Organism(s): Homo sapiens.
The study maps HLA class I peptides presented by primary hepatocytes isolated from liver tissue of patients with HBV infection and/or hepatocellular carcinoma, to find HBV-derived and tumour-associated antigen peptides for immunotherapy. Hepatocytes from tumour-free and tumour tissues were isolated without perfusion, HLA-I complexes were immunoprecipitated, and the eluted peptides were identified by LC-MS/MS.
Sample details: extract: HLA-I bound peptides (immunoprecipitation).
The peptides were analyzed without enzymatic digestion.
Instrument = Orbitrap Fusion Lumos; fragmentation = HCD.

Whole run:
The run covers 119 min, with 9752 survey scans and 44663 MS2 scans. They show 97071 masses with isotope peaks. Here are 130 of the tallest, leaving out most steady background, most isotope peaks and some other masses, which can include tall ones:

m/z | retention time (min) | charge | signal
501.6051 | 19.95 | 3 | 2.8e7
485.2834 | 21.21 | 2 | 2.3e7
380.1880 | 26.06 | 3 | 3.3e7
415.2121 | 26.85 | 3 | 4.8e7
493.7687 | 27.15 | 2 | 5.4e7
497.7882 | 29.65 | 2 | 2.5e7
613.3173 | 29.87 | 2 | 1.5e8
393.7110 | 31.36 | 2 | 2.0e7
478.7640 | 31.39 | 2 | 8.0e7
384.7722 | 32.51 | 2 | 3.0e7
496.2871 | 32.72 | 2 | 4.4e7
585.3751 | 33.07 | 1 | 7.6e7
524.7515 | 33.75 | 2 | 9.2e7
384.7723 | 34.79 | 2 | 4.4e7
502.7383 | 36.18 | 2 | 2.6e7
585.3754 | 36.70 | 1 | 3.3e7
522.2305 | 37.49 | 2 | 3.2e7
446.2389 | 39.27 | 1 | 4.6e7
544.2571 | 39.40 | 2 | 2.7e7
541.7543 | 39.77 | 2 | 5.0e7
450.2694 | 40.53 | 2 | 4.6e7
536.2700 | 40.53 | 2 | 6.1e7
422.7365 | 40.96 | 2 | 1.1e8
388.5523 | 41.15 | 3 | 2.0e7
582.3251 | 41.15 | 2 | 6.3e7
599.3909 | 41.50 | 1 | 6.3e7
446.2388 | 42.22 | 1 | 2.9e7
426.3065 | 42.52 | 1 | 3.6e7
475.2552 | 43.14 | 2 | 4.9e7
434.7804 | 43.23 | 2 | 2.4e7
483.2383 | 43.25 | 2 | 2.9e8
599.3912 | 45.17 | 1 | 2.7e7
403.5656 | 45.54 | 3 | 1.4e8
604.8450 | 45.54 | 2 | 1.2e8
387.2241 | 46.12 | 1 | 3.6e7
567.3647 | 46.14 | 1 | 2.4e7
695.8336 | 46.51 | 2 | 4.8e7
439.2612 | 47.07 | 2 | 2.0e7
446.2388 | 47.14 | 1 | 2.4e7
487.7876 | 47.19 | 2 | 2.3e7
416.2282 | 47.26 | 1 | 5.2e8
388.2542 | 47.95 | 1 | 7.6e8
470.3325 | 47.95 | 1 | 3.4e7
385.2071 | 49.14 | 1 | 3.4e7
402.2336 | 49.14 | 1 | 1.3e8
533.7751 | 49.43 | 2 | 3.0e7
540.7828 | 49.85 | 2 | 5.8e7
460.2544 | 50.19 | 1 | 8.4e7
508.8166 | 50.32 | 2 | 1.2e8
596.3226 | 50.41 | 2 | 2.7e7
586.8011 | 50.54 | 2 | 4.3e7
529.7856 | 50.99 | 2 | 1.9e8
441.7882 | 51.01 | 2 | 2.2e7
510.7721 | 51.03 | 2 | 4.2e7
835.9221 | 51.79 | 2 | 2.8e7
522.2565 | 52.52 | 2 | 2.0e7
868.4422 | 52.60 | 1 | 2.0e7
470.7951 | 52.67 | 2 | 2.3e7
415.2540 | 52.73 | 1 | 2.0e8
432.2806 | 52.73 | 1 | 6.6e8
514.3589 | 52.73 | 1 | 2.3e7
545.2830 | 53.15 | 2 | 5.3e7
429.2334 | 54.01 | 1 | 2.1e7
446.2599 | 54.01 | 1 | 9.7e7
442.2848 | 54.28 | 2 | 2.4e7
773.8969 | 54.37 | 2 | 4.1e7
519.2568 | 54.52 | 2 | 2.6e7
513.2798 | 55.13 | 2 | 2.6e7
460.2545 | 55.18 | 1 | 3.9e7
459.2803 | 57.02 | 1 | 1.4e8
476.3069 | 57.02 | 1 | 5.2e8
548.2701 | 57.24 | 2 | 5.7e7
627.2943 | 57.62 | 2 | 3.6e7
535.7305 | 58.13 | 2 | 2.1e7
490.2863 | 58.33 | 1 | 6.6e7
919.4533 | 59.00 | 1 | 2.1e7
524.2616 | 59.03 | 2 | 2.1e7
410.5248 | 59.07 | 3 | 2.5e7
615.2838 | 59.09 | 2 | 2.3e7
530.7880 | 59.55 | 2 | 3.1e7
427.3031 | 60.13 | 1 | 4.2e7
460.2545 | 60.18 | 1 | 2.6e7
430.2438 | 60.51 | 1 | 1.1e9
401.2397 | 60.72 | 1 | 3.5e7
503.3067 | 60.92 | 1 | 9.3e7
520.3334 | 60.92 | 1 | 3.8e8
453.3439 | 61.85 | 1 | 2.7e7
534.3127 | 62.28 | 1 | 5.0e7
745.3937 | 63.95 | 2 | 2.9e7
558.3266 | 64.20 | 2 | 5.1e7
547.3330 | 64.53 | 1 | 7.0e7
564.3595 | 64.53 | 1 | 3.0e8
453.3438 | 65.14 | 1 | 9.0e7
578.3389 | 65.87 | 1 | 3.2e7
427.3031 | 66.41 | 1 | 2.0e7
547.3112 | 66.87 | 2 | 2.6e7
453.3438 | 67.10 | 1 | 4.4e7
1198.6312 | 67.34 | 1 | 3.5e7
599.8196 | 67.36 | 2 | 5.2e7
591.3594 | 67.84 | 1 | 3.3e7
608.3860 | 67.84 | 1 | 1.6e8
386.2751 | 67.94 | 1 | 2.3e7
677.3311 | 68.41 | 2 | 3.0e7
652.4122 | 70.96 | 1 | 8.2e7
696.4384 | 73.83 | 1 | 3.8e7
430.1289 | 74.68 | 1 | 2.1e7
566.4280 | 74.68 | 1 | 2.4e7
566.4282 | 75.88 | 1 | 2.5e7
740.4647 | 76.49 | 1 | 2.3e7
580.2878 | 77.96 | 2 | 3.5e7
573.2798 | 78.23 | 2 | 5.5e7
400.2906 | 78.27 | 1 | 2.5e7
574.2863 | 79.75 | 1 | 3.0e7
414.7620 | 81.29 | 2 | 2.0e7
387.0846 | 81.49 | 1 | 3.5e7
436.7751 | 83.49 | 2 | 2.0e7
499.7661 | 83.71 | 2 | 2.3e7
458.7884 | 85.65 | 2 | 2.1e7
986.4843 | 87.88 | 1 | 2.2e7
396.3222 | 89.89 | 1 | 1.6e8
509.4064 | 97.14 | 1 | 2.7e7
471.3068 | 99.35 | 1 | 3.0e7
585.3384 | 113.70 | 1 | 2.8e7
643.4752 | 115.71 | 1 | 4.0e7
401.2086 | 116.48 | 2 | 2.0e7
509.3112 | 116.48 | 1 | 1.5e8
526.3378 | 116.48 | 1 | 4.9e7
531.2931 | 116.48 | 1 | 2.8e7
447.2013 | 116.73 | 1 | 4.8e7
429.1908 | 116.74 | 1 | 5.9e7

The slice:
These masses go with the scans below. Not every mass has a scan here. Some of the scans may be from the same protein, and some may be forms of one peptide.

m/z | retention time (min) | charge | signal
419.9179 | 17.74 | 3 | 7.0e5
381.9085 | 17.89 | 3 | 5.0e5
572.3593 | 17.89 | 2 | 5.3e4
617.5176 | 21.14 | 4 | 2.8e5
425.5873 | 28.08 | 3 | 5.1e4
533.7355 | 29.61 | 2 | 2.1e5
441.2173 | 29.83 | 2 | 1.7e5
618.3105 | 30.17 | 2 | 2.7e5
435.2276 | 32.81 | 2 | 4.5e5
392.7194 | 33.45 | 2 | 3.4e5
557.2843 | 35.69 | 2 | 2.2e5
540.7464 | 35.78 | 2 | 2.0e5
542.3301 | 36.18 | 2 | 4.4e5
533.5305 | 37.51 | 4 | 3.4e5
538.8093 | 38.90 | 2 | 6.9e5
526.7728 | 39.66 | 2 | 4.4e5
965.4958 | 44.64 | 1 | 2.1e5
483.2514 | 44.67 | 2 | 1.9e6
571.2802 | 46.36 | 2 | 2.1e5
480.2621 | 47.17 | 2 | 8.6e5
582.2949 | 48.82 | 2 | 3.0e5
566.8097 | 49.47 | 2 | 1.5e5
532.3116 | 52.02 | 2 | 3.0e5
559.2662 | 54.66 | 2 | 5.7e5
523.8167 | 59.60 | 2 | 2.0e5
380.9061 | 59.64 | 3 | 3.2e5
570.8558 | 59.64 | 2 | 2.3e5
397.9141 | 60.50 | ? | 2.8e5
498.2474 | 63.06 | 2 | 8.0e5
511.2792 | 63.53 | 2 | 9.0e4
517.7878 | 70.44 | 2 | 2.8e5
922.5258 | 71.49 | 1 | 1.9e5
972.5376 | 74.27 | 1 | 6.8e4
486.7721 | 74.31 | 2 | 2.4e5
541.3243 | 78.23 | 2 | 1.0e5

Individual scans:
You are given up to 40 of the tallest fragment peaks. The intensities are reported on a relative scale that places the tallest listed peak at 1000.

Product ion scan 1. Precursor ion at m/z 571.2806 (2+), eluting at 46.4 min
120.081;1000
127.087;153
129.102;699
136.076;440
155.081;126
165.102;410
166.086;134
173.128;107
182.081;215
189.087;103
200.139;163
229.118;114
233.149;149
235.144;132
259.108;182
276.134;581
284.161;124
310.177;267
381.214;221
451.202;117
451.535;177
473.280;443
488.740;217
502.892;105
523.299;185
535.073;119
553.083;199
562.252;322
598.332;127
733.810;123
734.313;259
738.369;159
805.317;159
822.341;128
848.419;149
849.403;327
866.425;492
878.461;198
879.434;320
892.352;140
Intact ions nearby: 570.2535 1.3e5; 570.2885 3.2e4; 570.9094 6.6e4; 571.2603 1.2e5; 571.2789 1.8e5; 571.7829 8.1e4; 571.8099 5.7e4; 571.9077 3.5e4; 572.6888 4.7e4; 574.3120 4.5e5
Potential peptides:
1. FQQDLEAKY, 99%
What each peak is: 120.081 is imm F; 136.076 is imm Y; 182.081 is y1+; 200.139 is int(AK); 229.118 is int(DL); 259.108 is b2-NH3+; 276.134 is b2+; 310.177 is y2+; 381.214 is y3+; 488.740 is y8-H2O++; 738.369 is y6+; 848.419 is y7-H2O+; 849.403 is y7-NH3+; 866.425 is y7+

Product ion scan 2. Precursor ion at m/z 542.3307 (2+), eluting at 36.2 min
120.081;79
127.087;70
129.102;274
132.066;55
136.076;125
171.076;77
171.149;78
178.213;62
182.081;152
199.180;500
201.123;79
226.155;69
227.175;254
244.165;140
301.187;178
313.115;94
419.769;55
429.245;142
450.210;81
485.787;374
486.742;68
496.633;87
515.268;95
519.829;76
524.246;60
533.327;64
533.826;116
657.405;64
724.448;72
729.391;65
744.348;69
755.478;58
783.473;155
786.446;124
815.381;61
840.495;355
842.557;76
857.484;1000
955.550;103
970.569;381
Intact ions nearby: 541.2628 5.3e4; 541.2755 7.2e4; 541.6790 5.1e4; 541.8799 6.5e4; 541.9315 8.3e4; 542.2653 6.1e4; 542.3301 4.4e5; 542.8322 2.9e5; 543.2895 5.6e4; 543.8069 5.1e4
Potential peptides:
1. ILAERSLGPK, 99%
What each peak is: 129.102 is y1-H2O+; 199.180 is a2+; 201.123 is int(SL); 226.155 is y2-H2O+; 227.175 is b2+; 244.165 is y2+; 301.187 is y3+; 429.245 is y8++; 485.787 is y9++; 533.327 is precursor-H2O++; 657.405 is y6+; 755.478 is a7+; 783.473 is b7+; 786.446 is y7+; 840.495 is b8+; 857.484 is y8+; 970.569 is y9+

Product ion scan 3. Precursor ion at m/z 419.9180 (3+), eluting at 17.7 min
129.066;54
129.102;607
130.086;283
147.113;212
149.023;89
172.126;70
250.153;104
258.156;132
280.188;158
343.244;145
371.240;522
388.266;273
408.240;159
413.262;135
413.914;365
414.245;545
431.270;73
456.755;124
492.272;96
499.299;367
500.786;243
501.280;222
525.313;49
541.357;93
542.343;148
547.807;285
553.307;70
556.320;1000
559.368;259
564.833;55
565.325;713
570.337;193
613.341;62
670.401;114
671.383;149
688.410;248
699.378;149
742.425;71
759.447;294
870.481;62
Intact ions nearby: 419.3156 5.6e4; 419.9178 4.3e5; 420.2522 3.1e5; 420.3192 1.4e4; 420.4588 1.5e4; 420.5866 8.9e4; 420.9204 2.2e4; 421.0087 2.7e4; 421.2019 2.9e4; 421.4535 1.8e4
Potential peptides:
1. RTLQAEGRAKK, 99%
What each peak is: 129.102 is y1-H2O+; 130.086 is y1-NH3+; 147.113 is y1+; 250.153 is b4++; 258.156 is b2+; 280.188 is y5++; 343.244 is a3+; 371.240 is b3+; 413.262 is int(GRAK); 413.914 is precursor-H2O+++; 414.245 is precursor-NH3+++; 456.755 is b8++; 492.272 is b9++; 499.299 is b4+; 542.343 is y5-NH3+; 547.807 is b10-NH3++; 553.307 is b5-NH3+; 556.320 is b10++; 559.368 is y5+; 570.337 is b5+; 670.401 is y6-H2O+; 671.383 is y6-NH3+; 688.410 is y6+; 699.378 is b6+; 742.425 is y7-NH3+; 759.447 is y7+; 870.481 is y8-NH3+

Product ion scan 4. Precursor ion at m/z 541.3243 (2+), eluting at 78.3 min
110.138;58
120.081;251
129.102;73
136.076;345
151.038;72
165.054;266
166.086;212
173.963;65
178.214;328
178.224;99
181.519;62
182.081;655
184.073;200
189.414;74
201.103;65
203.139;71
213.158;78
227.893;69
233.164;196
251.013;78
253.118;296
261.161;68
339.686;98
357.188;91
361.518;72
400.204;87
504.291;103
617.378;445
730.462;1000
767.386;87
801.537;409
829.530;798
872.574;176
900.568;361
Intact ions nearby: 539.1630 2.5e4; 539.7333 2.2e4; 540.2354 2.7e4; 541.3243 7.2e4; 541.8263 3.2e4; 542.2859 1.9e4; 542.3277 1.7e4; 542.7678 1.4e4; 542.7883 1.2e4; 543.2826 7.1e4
Potential peptides:
1. RLAYLLVAY, 99%
What each peak is: 136.076 is imm Y; 182.081 is y1+; 213.158 is int(LV); 253.118 is y2+; 504.291 is b4+; 617.378 is b5+; 730.462 is b6+; 801.537 is a7+; 829.530 is b7+; 872.574 is a8+; 900.568 is b8+

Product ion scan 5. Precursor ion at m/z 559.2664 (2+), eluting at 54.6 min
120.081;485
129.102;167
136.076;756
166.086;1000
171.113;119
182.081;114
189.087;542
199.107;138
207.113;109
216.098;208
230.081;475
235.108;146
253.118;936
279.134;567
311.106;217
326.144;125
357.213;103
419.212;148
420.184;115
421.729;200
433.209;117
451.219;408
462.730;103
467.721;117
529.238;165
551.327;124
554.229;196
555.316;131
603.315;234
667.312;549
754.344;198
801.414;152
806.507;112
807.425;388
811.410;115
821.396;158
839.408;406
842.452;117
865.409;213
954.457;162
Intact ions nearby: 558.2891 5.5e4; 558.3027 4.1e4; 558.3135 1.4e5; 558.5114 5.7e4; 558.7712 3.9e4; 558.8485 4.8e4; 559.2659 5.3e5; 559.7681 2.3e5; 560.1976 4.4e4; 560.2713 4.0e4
Potential peptides:
1. YM[+15.9949]KDLPTSF, 99%
What each peak is: 120.081 is imm F; 136.076 is imm Y; 166.086 is y1+; 171.113 is int(PT-CO); 189.087 is int(TS); 199.107 is int(PT); 235.108 is y2-H2O+; 253.118 is y2+; 311.106 is b2+; 357.213 is int(KDL); 433.209 is b7++; 451.219 is y4+; 467.721 is b8-H2O++; 554.229 is b4+; 603.315 is b5-CH4SO+; 667.312 is b5+; 801.414 is b7-CH4SO+; 807.425 is y7+; 865.409 is b7+; 954.457 is y8+

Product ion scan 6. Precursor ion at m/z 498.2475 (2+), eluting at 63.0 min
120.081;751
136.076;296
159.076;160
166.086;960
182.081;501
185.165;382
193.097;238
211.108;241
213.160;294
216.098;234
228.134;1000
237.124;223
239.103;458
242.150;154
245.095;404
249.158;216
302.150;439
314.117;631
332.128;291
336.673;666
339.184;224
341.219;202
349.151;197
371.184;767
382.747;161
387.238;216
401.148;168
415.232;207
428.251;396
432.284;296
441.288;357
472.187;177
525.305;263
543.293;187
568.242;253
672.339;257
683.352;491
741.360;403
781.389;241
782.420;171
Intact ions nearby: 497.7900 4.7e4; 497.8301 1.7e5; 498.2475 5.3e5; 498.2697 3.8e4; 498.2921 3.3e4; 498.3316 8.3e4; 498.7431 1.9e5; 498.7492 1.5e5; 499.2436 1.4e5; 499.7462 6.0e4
Potential peptides:
1. VQISPM[+15.9949]SAF, 99%
What each peak is: 120.081 is imm F; 166.086 is y1+; 211.108 is b2-NH3+; 228.134 is b2+; 237.124 is y2+; 314.117 is int(SPM[+15.9949]-H2O); 332.128 is int(SPM[+15.9949]); 341.219 is b3+; 428.251 is b4+; 525.305 is b5+; 568.242 is y5+; 672.339 is b6+; 741.360 is b7-H2O+

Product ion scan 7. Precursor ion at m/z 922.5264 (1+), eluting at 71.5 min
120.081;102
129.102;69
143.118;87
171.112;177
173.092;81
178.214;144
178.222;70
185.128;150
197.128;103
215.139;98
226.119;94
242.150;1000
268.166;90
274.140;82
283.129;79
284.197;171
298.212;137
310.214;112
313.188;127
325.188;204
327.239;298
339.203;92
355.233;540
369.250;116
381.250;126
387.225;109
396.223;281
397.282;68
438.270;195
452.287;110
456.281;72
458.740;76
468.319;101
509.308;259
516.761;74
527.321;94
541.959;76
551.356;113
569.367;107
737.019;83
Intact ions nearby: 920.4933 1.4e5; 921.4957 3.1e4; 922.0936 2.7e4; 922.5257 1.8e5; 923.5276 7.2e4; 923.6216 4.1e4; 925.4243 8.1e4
Potential peptides:
1. AVAILTATY, 99%
What each peak is: 143.118 is a2+; 171.112 is b2+; 242.150 is b3+; 274.140 is int(TAT); 283.129 is y2+; 284.197 is int(VAI); 298.212 is int(AIL); 327.239 is a4+; 355.233 is b4+; 387.225 is int(LTAT); 397.282 is int(VAIL); 468.319 is b5+; 551.356 is b6-H2O+; 569.367 is b6+

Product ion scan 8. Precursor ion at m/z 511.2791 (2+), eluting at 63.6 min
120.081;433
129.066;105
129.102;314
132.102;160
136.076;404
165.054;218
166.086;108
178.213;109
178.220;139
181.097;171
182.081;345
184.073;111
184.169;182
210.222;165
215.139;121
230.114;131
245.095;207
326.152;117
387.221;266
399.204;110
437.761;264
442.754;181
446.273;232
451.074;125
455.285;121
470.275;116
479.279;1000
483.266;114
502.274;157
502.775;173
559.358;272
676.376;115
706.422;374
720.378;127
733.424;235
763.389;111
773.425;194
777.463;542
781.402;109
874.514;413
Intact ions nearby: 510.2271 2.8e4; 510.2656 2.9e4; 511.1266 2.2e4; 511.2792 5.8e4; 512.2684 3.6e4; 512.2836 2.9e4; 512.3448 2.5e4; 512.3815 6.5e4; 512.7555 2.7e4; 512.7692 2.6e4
Potential peptides:
1. M[+15.9949]PAFLRSAL, 99%
What each peak is: 120.081 is imm F; 132.102 is y1+; 181.097 is b2-CH4SO+; 245.095 is b2+; 399.204 is b4-CH4SO+; 437.761 is y8++; 446.273 is y4+; 479.279 is precursor-CH4SO++; 502.274 is precursor-H2O++; 502.775 is precursor-H2O++ 13C; 559.358 is y5+; 706.422 is y6+; 777.463 is y7+; 874.514 is y8+

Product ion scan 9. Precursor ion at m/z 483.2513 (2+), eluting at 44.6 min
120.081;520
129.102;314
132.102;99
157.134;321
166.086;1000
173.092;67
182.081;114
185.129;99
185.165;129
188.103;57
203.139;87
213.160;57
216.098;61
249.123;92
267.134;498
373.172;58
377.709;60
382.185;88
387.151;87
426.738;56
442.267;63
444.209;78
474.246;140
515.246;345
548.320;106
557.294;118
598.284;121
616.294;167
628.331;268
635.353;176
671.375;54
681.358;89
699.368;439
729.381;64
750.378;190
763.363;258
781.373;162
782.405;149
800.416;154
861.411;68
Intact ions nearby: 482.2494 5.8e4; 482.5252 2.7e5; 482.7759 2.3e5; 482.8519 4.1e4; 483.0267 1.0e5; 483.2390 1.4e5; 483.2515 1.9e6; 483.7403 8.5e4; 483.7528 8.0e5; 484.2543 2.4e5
Potential peptides:
1. ALKEDAATF, 99%
What each peak is: 120.081 is imm F; 157.134 is a2+; 166.086 is y1+; 173.092 is int(AT); 185.129 is b2+; 249.123 is y2-H2O+; 267.134 is y2+; 373.172 is int(KED); 382.185 is y7-H2O++; 387.151 is int(EDAA); 442.267 is b4+; 444.209 is int(KEDA); 474.246 is precursor-H2O++; 557.294 is b5+; 628.331 is b6+; 671.375 is a7+; 681.358 is b7-H2O+; 699.368 is b7+; 763.363 is y7-H2O+; 781.373 is y7+; 782.405 is b8-H2O+; 800.416 is b8+

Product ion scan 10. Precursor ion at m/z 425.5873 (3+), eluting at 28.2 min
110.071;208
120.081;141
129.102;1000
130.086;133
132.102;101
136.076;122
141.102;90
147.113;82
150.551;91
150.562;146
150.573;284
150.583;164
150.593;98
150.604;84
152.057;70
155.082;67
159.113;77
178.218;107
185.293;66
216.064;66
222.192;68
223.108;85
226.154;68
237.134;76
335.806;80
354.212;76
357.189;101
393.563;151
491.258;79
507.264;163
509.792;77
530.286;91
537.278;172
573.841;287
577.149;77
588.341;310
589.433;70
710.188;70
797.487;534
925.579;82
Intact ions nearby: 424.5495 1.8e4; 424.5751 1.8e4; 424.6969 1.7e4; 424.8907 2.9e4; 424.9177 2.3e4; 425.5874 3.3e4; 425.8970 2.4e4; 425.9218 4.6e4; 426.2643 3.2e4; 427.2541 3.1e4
Potential peptides: unknown

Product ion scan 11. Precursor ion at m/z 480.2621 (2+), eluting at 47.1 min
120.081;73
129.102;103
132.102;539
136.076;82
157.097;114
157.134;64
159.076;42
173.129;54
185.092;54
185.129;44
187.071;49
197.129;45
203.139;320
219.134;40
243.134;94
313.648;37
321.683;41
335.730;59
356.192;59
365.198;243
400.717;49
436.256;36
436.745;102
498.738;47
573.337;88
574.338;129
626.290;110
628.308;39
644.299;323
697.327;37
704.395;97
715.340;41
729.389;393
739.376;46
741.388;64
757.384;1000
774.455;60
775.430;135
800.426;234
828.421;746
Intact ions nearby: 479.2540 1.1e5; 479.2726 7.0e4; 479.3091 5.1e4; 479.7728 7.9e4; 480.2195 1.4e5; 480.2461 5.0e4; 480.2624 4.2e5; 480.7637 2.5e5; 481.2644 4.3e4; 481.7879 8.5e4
Potential peptides:
1. SPRESSLAL, 99%
What each peak is: 132.102 is y1+; 157.097 is a2+; 185.092 is b2+; 185.129 is y2-H2O+; 203.139 is y2+; 313.648 is b6-H2O++; 436.745 is y8++; 626.290 is b6-H2O+; 644.299 is b6+; 729.389 is a7+; 739.376 is b7-H2O+; 757.384 is b7+; 775.430 is y7+; 800.426 is a8+; 828.421 is b8+

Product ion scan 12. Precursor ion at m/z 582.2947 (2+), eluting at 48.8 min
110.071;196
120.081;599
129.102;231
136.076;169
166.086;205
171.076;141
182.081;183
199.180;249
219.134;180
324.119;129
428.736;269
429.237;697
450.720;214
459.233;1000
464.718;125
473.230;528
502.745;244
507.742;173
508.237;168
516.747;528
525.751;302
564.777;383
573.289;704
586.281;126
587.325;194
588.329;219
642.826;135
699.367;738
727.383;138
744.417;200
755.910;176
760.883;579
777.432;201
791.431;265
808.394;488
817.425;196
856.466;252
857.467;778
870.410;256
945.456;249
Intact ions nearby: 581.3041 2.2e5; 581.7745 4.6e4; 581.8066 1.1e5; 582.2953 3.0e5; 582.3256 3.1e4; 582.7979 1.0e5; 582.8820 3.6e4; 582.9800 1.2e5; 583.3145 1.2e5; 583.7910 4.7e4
Potential peptides:
1. [-17.0265]-QPDLTRNHSL, 99%
What each peak is: 110.071 is imm H; 219.134 is y2+; 324.119 is b3+; 464.718 is b8-NH3++; 473.230 is b8++; 507.742 is b9-H2O++; 508.237 is b9-NH3++; 516.747 is b9++; 573.289 is precursor-H2O++; 727.383 is y6+; 808.394 is b7+; 945.456 is b8+

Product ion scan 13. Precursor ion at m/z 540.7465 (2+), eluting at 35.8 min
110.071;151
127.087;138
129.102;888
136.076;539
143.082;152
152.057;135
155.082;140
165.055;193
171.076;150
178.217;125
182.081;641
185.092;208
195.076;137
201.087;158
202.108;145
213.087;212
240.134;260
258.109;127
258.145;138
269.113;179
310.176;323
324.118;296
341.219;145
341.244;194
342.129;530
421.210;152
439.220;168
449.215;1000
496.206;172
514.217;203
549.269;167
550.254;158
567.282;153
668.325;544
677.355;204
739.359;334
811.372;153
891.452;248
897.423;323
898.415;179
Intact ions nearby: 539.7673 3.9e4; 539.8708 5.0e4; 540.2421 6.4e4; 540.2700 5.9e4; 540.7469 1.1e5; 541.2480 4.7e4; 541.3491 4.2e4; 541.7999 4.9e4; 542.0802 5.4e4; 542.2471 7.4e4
Potential peptides:
1. [-17.0265]-QTEATQEKY, 99%
What each peak is: 136.076 is imm Y; 182.081 is y1+; 185.092 is a2+; 195.076 is b2-H2O+; 201.087 is int(EA); 213.087 is b2+; 240.134 is int(EK-H2O); 258.109 is int(QE); 258.145 is int(EK); 310.176 is y2+; 324.118 is b3-H2O+; 342.129 is b3+; 421.210 is y3-H2O+; 439.220 is y3+; 496.206 is b5-H2O+; 514.217 is b5+; 549.269 is y4-H2O+; 550.254 is y4-NH3+; 567.282 is y4+; 668.325 is y5+; 739.359 is y6+

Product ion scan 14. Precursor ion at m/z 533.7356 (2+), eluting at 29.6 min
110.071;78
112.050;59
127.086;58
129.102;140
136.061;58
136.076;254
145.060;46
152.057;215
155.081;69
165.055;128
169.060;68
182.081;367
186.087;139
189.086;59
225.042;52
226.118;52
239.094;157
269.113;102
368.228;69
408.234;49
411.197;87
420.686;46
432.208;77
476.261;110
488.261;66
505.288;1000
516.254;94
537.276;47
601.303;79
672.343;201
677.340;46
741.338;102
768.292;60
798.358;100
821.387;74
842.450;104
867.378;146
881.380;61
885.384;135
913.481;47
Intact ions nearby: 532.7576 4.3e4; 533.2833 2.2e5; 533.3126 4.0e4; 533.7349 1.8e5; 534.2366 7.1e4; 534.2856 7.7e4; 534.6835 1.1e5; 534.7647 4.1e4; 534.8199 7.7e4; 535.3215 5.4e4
Potential peptides:
1. GQIHTGM[+15.9949]GSY, 99%
What each peak is: 110.071 is imm H; 136.076 is imm Y; 169.060 is b2-NH3+; 182.081 is y1+; 186.087 is b2+; 269.113 is y2+; 537.276 is b5+; 677.340 is b7-CH4SO+; 741.338 is b7+; 768.292 is y7+; 798.358 is b8+; 821.387 is b9-CH4SO+; 867.378 is b9-H2O+; 881.380 is y8+; 885.384 is b9+

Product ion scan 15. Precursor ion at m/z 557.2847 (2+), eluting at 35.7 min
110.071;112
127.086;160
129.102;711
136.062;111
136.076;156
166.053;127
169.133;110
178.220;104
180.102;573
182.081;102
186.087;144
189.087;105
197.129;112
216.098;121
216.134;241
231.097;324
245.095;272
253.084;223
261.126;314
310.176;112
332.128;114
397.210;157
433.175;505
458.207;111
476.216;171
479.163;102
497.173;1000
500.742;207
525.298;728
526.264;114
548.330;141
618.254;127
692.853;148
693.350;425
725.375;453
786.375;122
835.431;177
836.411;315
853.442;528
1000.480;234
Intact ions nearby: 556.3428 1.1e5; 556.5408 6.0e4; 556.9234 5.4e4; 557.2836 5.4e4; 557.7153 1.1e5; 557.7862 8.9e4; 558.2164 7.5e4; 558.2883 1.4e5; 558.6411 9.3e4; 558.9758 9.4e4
Potential peptides:
1. IM[+15.9949]QSIQSKY, 99%
What each peak is: 136.076 is imm Y; 182.081 is y1+; 197.129 is b2-CH4SO+; 261.126 is b2+; 310.176 is y2+; 397.210 is y3+; 458.207 is b4-H2O+; 476.216 is b4+; 500.742 is y8++; 725.375 is y6+; 786.375 is b7-H2O+; 835.431 is y7-H2O+; 836.411 is y7-NH3+; 853.442 is y7+; 1000.480 is y8+

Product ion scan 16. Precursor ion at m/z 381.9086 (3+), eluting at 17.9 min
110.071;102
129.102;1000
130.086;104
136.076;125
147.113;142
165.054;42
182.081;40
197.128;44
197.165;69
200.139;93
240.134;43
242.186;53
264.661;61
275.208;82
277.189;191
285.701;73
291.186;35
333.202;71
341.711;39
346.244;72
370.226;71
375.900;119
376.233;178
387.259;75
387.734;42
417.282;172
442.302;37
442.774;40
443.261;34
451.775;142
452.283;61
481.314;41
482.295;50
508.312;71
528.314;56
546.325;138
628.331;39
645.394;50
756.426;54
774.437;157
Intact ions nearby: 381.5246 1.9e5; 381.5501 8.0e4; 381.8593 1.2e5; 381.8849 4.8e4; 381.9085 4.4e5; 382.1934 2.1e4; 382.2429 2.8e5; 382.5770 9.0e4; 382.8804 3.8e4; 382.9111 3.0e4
Potential peptides:
1. KLKEVEAAKK, 99%
What each peak is: 129.102 is y1-H2O+; 130.086 is y1-NH3+; 147.113 is y1+; 200.139 is int(AK); 242.186 is b2+; 264.661 is y5-H2O++; 275.208 is y2+; 291.186 is b5-NH3++; 346.244 is y3+; 375.900 is precursor-H2O+++; 376.233 is precursor-NH3+++; 417.282 is y4+; 443.261 is y8-NH3++; 481.314 is b4-H2O+; 482.295 is b4-NH3+; 508.312 is y9++; 528.314 is y5-H2O+; 546.325 is y5+; 645.394 is y6+; 756.426 is y7-H2O+; 774.437 is y7+

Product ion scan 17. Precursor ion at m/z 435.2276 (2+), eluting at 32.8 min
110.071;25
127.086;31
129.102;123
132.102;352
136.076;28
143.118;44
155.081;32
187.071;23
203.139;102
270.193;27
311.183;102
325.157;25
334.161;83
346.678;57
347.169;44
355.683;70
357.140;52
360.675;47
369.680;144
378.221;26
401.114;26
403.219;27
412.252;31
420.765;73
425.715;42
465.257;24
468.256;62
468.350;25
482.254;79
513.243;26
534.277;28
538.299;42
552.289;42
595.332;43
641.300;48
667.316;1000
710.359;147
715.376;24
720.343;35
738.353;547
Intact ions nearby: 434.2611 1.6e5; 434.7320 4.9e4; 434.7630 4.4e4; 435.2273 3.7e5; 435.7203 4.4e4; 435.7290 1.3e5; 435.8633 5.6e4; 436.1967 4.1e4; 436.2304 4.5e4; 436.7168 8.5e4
Potential peptides:
1. GPRPGSDAL, 99%
What each peak is: 127.086 is a2+; 132.102 is y1+; 155.081 is b2+; 187.071 is int(DA); 203.139 is y2+; 311.183 is b3+; 325.157 is b7-H2O++; 334.161 is b7++; 357.140 is int(PGSD); 360.675 is b8-H2O++; 369.680 is b8++; 465.257 is b5+; 534.277 is b6-H2O+; 552.289 is b6+; 667.316 is b7+; 710.359 is a8+; 715.376 is y7+; 720.343 is b8-H2O+; 738.353 is b8+

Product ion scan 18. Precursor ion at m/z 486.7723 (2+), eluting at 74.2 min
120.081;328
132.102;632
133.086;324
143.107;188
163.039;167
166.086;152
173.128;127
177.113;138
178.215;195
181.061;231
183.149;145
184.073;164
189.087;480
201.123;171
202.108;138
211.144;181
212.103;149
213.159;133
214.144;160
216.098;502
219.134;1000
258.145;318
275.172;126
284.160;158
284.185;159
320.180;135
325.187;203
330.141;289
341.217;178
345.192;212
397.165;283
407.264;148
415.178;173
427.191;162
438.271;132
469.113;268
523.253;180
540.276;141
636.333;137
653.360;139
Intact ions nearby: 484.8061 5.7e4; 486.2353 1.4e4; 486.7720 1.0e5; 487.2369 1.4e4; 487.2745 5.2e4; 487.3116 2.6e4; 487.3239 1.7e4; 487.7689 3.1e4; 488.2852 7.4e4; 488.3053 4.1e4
Potential peptides:
1. SQNPILTSL, 99%
What each peak is: 132.102 is y1+; 201.123 is y2-H2O+; 216.098 is b2+; 219.134 is y2+; 320.180 is y3+; 325.187 is int(NPI); 330.141 is b3+; 427.191 is b4+; 438.271 is int(NPIL); 523.253 is b5-NH3+; 540.276 is b5+; 636.333 is b6-NH3+; 653.360 is b6+

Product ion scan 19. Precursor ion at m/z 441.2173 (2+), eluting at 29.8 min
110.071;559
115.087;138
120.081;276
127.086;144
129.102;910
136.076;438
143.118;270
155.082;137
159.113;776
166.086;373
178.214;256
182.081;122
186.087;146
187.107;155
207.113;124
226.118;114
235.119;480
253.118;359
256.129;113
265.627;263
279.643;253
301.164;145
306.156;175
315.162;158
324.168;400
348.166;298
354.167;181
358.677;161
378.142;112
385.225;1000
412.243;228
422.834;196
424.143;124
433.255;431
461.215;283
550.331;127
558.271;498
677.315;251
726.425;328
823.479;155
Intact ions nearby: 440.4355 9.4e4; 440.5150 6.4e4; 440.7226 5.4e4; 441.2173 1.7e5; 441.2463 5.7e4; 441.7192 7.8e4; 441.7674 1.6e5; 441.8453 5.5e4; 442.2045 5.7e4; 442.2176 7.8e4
Potential peptides:
1. SVHPHASF, 99%
What each peak is: 110.071 is imm H; 120.081 is imm F; 159.113 is a2+; 166.086 is y1+; 187.107 is b2+; 235.119 is int(HP); 253.118 is y2+; 279.643 is b5++; 306.156 is b3-H2O+; 315.162 is b6++; 324.168 is b3+; 348.166 is y6++; 358.677 is b7++; 461.215 is y4+; 677.315 is y6-H2O+

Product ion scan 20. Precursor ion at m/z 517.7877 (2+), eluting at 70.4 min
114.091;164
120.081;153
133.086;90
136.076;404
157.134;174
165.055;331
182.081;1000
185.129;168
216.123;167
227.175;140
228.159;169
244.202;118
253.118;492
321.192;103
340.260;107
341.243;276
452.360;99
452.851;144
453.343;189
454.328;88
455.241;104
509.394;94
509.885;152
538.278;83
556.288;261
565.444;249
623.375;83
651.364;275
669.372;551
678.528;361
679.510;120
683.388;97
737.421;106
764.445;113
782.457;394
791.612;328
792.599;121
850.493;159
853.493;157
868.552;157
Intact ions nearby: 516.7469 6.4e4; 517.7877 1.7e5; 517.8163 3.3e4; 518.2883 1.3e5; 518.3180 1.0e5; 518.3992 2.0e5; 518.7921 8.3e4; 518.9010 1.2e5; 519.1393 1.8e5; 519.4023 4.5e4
Potential peptides:
1. AVFHTLIAY, 99%
What each peak is: 120.081 is imm F; 136.076 is imm Y; 157.134 is int(IA-CO); 182.081 is y1+; 185.129 is int(IA); 227.175 is int(LI); 253.118 is y2+; 455.241 is b4+; 538.278 is b5-H2O+; 556.288 is b5+; 651.364 is b6-H2O+; 669.372 is b6+; 764.445 is b7-H2O+; 782.457 is b7+; 853.493 is b8+

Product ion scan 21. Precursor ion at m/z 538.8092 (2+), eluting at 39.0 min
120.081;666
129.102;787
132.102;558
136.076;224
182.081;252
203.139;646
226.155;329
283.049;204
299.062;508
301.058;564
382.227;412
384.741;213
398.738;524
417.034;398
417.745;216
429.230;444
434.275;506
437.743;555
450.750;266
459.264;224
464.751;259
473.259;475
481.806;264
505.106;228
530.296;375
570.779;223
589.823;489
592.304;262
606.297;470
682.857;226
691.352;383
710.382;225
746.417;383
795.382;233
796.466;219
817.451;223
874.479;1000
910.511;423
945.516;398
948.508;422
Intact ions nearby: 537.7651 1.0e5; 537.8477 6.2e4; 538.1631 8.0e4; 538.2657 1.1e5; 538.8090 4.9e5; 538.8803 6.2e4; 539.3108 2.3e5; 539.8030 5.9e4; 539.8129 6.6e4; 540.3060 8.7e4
Potential peptides:
1. KPKSGTFQAL, 99%
What each peak is: 120.081 is imm F; 132.102 is y1+; 203.139 is y2+; 226.155 is b2+; 429.230 is b8-NH3++; 437.743 is b8++; 464.751 is b9-NH3++; 473.259 is b9++; 530.296 is precursor-NH3++; 746.417 is b7+; 874.479 is b8+; 945.516 is b9+; 948.508 is y9+

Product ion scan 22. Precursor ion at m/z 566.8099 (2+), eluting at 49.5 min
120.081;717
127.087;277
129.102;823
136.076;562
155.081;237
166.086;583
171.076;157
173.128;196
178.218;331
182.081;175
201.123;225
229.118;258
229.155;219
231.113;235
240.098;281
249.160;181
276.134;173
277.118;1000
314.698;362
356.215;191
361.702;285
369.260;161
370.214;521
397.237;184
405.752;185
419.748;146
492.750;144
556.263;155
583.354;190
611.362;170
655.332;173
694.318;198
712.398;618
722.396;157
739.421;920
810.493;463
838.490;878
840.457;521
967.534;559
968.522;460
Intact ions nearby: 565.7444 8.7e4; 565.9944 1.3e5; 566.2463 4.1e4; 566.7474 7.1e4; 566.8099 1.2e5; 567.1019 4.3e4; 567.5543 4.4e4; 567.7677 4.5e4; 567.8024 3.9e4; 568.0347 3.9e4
Potential peptides:
1. VLRQNQVEF, 99%
What each peak is: 120.081 is imm F; 166.086 is y1+; 201.123 is int(VE-CO); 229.118 is int(VE); 277.118 is y2-H2O+; 361.702 is b6-NH3++; 369.260 is b3+; 370.214 is b6++; 419.748 is b7++; 611.362 is b5+; 722.396 is b6-NH3+; 739.421 is b6+; 810.493 is a7+; 838.490 is b7+; 967.534 is b8+
Probably mixed in: VIRDVEQQF, 2+, precursor 567.30. Ions: 583.354 is b5+; 712.398 is b6+; 840.457 is b7+; 968.522 is b8+

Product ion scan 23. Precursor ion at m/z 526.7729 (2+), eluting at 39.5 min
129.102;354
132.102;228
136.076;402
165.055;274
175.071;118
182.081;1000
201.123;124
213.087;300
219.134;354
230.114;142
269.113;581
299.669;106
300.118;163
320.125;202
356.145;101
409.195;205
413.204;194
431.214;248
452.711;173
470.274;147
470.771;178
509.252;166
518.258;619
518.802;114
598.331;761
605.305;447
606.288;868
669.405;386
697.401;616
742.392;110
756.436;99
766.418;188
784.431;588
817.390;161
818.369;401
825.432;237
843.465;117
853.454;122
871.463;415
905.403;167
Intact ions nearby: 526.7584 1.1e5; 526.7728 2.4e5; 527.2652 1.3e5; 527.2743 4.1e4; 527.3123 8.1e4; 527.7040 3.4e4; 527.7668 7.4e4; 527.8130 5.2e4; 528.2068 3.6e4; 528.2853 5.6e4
Potential peptides:
1. RLAEQVSSY, 99%
What each peak is: 136.076 is imm Y; 175.071 is int(SS); 182.081 is y1+; 269.113 is y2+; 299.669 is b5++; 356.145 is y3+; 470.274 is b4+; 518.258 is precursor-NH3++; 598.331 is b5+; 669.405 is a6+; 697.401 is b6+; 756.436 is a7+; 766.418 is b7-H2O+; 784.431 is b7+; 843.465 is a8+; 853.454 is b8-H2O+; 871.463 is b8+

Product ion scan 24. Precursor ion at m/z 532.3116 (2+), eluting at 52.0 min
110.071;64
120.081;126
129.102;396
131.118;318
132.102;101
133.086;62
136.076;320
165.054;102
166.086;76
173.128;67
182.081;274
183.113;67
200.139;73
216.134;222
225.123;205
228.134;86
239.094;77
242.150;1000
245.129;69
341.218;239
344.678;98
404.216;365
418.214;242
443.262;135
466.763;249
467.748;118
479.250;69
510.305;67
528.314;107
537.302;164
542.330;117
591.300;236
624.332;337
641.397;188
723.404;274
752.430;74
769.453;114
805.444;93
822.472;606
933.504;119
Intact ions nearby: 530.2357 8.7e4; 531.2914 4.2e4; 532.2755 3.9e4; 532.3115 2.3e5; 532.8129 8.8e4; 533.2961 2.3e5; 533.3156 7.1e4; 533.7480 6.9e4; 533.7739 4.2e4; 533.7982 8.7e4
Potential peptides:
1. IQVVSKNLY, 99%
What each peak is: 136.076 is imm Y; 182.081 is y1+; 200.139 is int(QV-CO); 216.134 is int(SK); 225.123 is b2-NH3+; 228.134 is int(QV); 242.150 is b2+; 341.218 is b3+; 443.262 is int(SKNL); 466.763 is y8-H2O++; 537.302 is y4+; 624.332 is y5+; 723.404 is y6+; 752.430 is b7-NH3+; 769.453 is b7+; 805.444 is y7-NH3+; 822.472 is y7+; 933.504 is y8-NH3+

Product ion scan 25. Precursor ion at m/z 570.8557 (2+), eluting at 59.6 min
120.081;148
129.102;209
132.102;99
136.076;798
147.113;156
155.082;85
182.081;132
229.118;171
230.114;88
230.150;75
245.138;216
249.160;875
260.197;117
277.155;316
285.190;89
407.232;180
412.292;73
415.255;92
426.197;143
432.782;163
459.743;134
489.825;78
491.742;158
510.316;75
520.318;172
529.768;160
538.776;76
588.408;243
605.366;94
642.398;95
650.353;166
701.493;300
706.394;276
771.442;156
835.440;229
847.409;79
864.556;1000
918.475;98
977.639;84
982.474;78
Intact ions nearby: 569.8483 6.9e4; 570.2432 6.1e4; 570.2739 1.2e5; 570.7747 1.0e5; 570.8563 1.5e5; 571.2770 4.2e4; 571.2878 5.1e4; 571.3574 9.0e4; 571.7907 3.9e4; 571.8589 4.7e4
Potential peptides:
1. YLYITKVLK, 99%
What each peak is: 129.102 is y1-H2O+; 136.076 is imm Y; 147.113 is y1+; 230.150 is int(TK); 249.160 is a2+; 260.197 is y2+; 277.155 is b2+; 432.782 is y7++; 588.408 is y5+; 701.493 is y6+; 864.556 is y7+; 977.639 is y8+

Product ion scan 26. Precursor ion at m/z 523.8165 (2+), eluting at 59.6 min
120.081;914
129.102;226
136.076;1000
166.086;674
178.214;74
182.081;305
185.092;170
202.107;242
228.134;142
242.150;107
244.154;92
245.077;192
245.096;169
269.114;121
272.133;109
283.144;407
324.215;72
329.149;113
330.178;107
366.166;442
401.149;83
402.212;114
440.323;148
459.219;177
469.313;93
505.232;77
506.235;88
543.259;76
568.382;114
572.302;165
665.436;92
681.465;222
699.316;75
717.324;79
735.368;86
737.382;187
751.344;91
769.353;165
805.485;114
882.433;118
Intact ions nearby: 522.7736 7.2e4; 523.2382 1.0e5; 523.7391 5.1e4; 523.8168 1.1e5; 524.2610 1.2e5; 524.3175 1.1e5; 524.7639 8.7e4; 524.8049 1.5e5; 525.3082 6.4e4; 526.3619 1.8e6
Potential peptides:
1. LQKVVLPSY, 99%
What each peak is: 136.076 is imm Y; 182.081 is y1+; 242.150 is b2+; 269.114 is y2+; 366.166 is y3+; 440.323 is int(KVVL); 469.313 is b4+; 568.382 is b5+; 681.465 is b6+; 805.485 is y7+

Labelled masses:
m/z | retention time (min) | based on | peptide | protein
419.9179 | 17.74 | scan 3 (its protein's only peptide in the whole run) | RTLQAEGRAKK | ATOH8 (rests on one peptide)
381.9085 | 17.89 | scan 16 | KLKEVEAAKK | PACSIN2
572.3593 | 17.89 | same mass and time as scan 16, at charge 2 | KLKEVEAAKK | PACSIN2
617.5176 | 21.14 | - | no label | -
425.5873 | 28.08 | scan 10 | no label | -
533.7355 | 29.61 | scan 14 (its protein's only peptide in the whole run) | GQIHTGM[+15.9949]GSY | ARID1A (rests on one peptide)
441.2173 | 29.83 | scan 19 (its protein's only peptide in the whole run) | SVHPHASF | HLX (rests on one peptide)
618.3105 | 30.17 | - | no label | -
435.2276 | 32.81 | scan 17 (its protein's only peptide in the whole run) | GPRPGSDAL | C2CD2 (rests on one peptide)
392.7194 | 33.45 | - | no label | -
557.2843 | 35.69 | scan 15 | IM[+15.9949]QSIQSKY | ASB8
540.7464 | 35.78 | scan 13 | [-17.0265]-QTEATQEKY | OSBPL8
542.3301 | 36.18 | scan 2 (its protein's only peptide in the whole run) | ILAERSLGPK | CHKA (rests on one peptide)
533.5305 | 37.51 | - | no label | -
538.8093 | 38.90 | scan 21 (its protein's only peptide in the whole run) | KPKSGTFQAL | MYRIP (rests on one peptide)
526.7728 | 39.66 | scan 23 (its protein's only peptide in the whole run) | RLAEQVSSY | GPALPP1 (rests on one peptide)
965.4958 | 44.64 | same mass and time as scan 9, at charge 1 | ALKEDAATF | BICD2 (or a close relative)
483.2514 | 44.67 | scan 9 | ALKEDAATF | BICD2 (or a close relative)
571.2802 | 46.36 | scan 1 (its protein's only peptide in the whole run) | FQQDLEAKY | CCDC127 (rests on one peptide)
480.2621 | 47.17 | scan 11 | SPRESSLAL | NCOR2
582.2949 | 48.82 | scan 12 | [-17.0265]-QPDLTRNHSL | HECW2
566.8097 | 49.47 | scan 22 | VLRQNQVEF | BICD2
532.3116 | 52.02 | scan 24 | IQVVSKNLY | POLR3A
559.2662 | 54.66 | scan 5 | YM[+15.9949]KDLPTSF | PI4KA
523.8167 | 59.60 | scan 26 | LQKVVLPSY | LAPTM5
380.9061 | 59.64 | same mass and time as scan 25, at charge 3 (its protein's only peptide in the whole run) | YLYITKVLK | KDELR2 (or a close relative) (rests on one peptide)
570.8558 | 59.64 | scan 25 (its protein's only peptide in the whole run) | YLYITKVLK | KDELR2 (or a close relative) (rests on one peptide)
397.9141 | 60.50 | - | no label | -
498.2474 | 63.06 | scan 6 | VQISPM[+15.9949]SAF | HECW2 (or a close relative)
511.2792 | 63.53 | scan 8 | M[+15.9949]PAFLRSAL | UTP4
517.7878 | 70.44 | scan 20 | AVFHTLIAY | ANKH
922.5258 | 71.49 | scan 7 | AVAILTATY | ANKH
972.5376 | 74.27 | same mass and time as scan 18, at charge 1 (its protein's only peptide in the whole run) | SQNPILTSL | MED1 (rests on one peptide)
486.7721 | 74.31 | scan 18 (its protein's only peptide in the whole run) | SQNPILTSL | MED1 (rests on one peptide)
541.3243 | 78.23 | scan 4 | RLAYLLVAY | UNC93B1

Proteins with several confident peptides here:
- Scans 6 and 12: 2 peptides of E3 ubiquitin-protein ligase HECW2 (HECW2, Q9P2P5). These scans cover residues 1102-1111 and 1291-1299 of its 1572 residues. 1 of the peptides could also come from a close relative.
- Scans 7 and 20: 2 peptides of Mineralization regulator ANKH (ANKH, Q9HCJ1). These scans cover residues 98-106 and 275-283 of its 492 residues.
- Scans 9 and 22: 2 peptides of Protein bicaudal D homolog 2 (BICD2, Q8TD16). These scans cover residues 197-205 and 735-743 of its 824 residues. 1 of the peptides could also come from a close relative.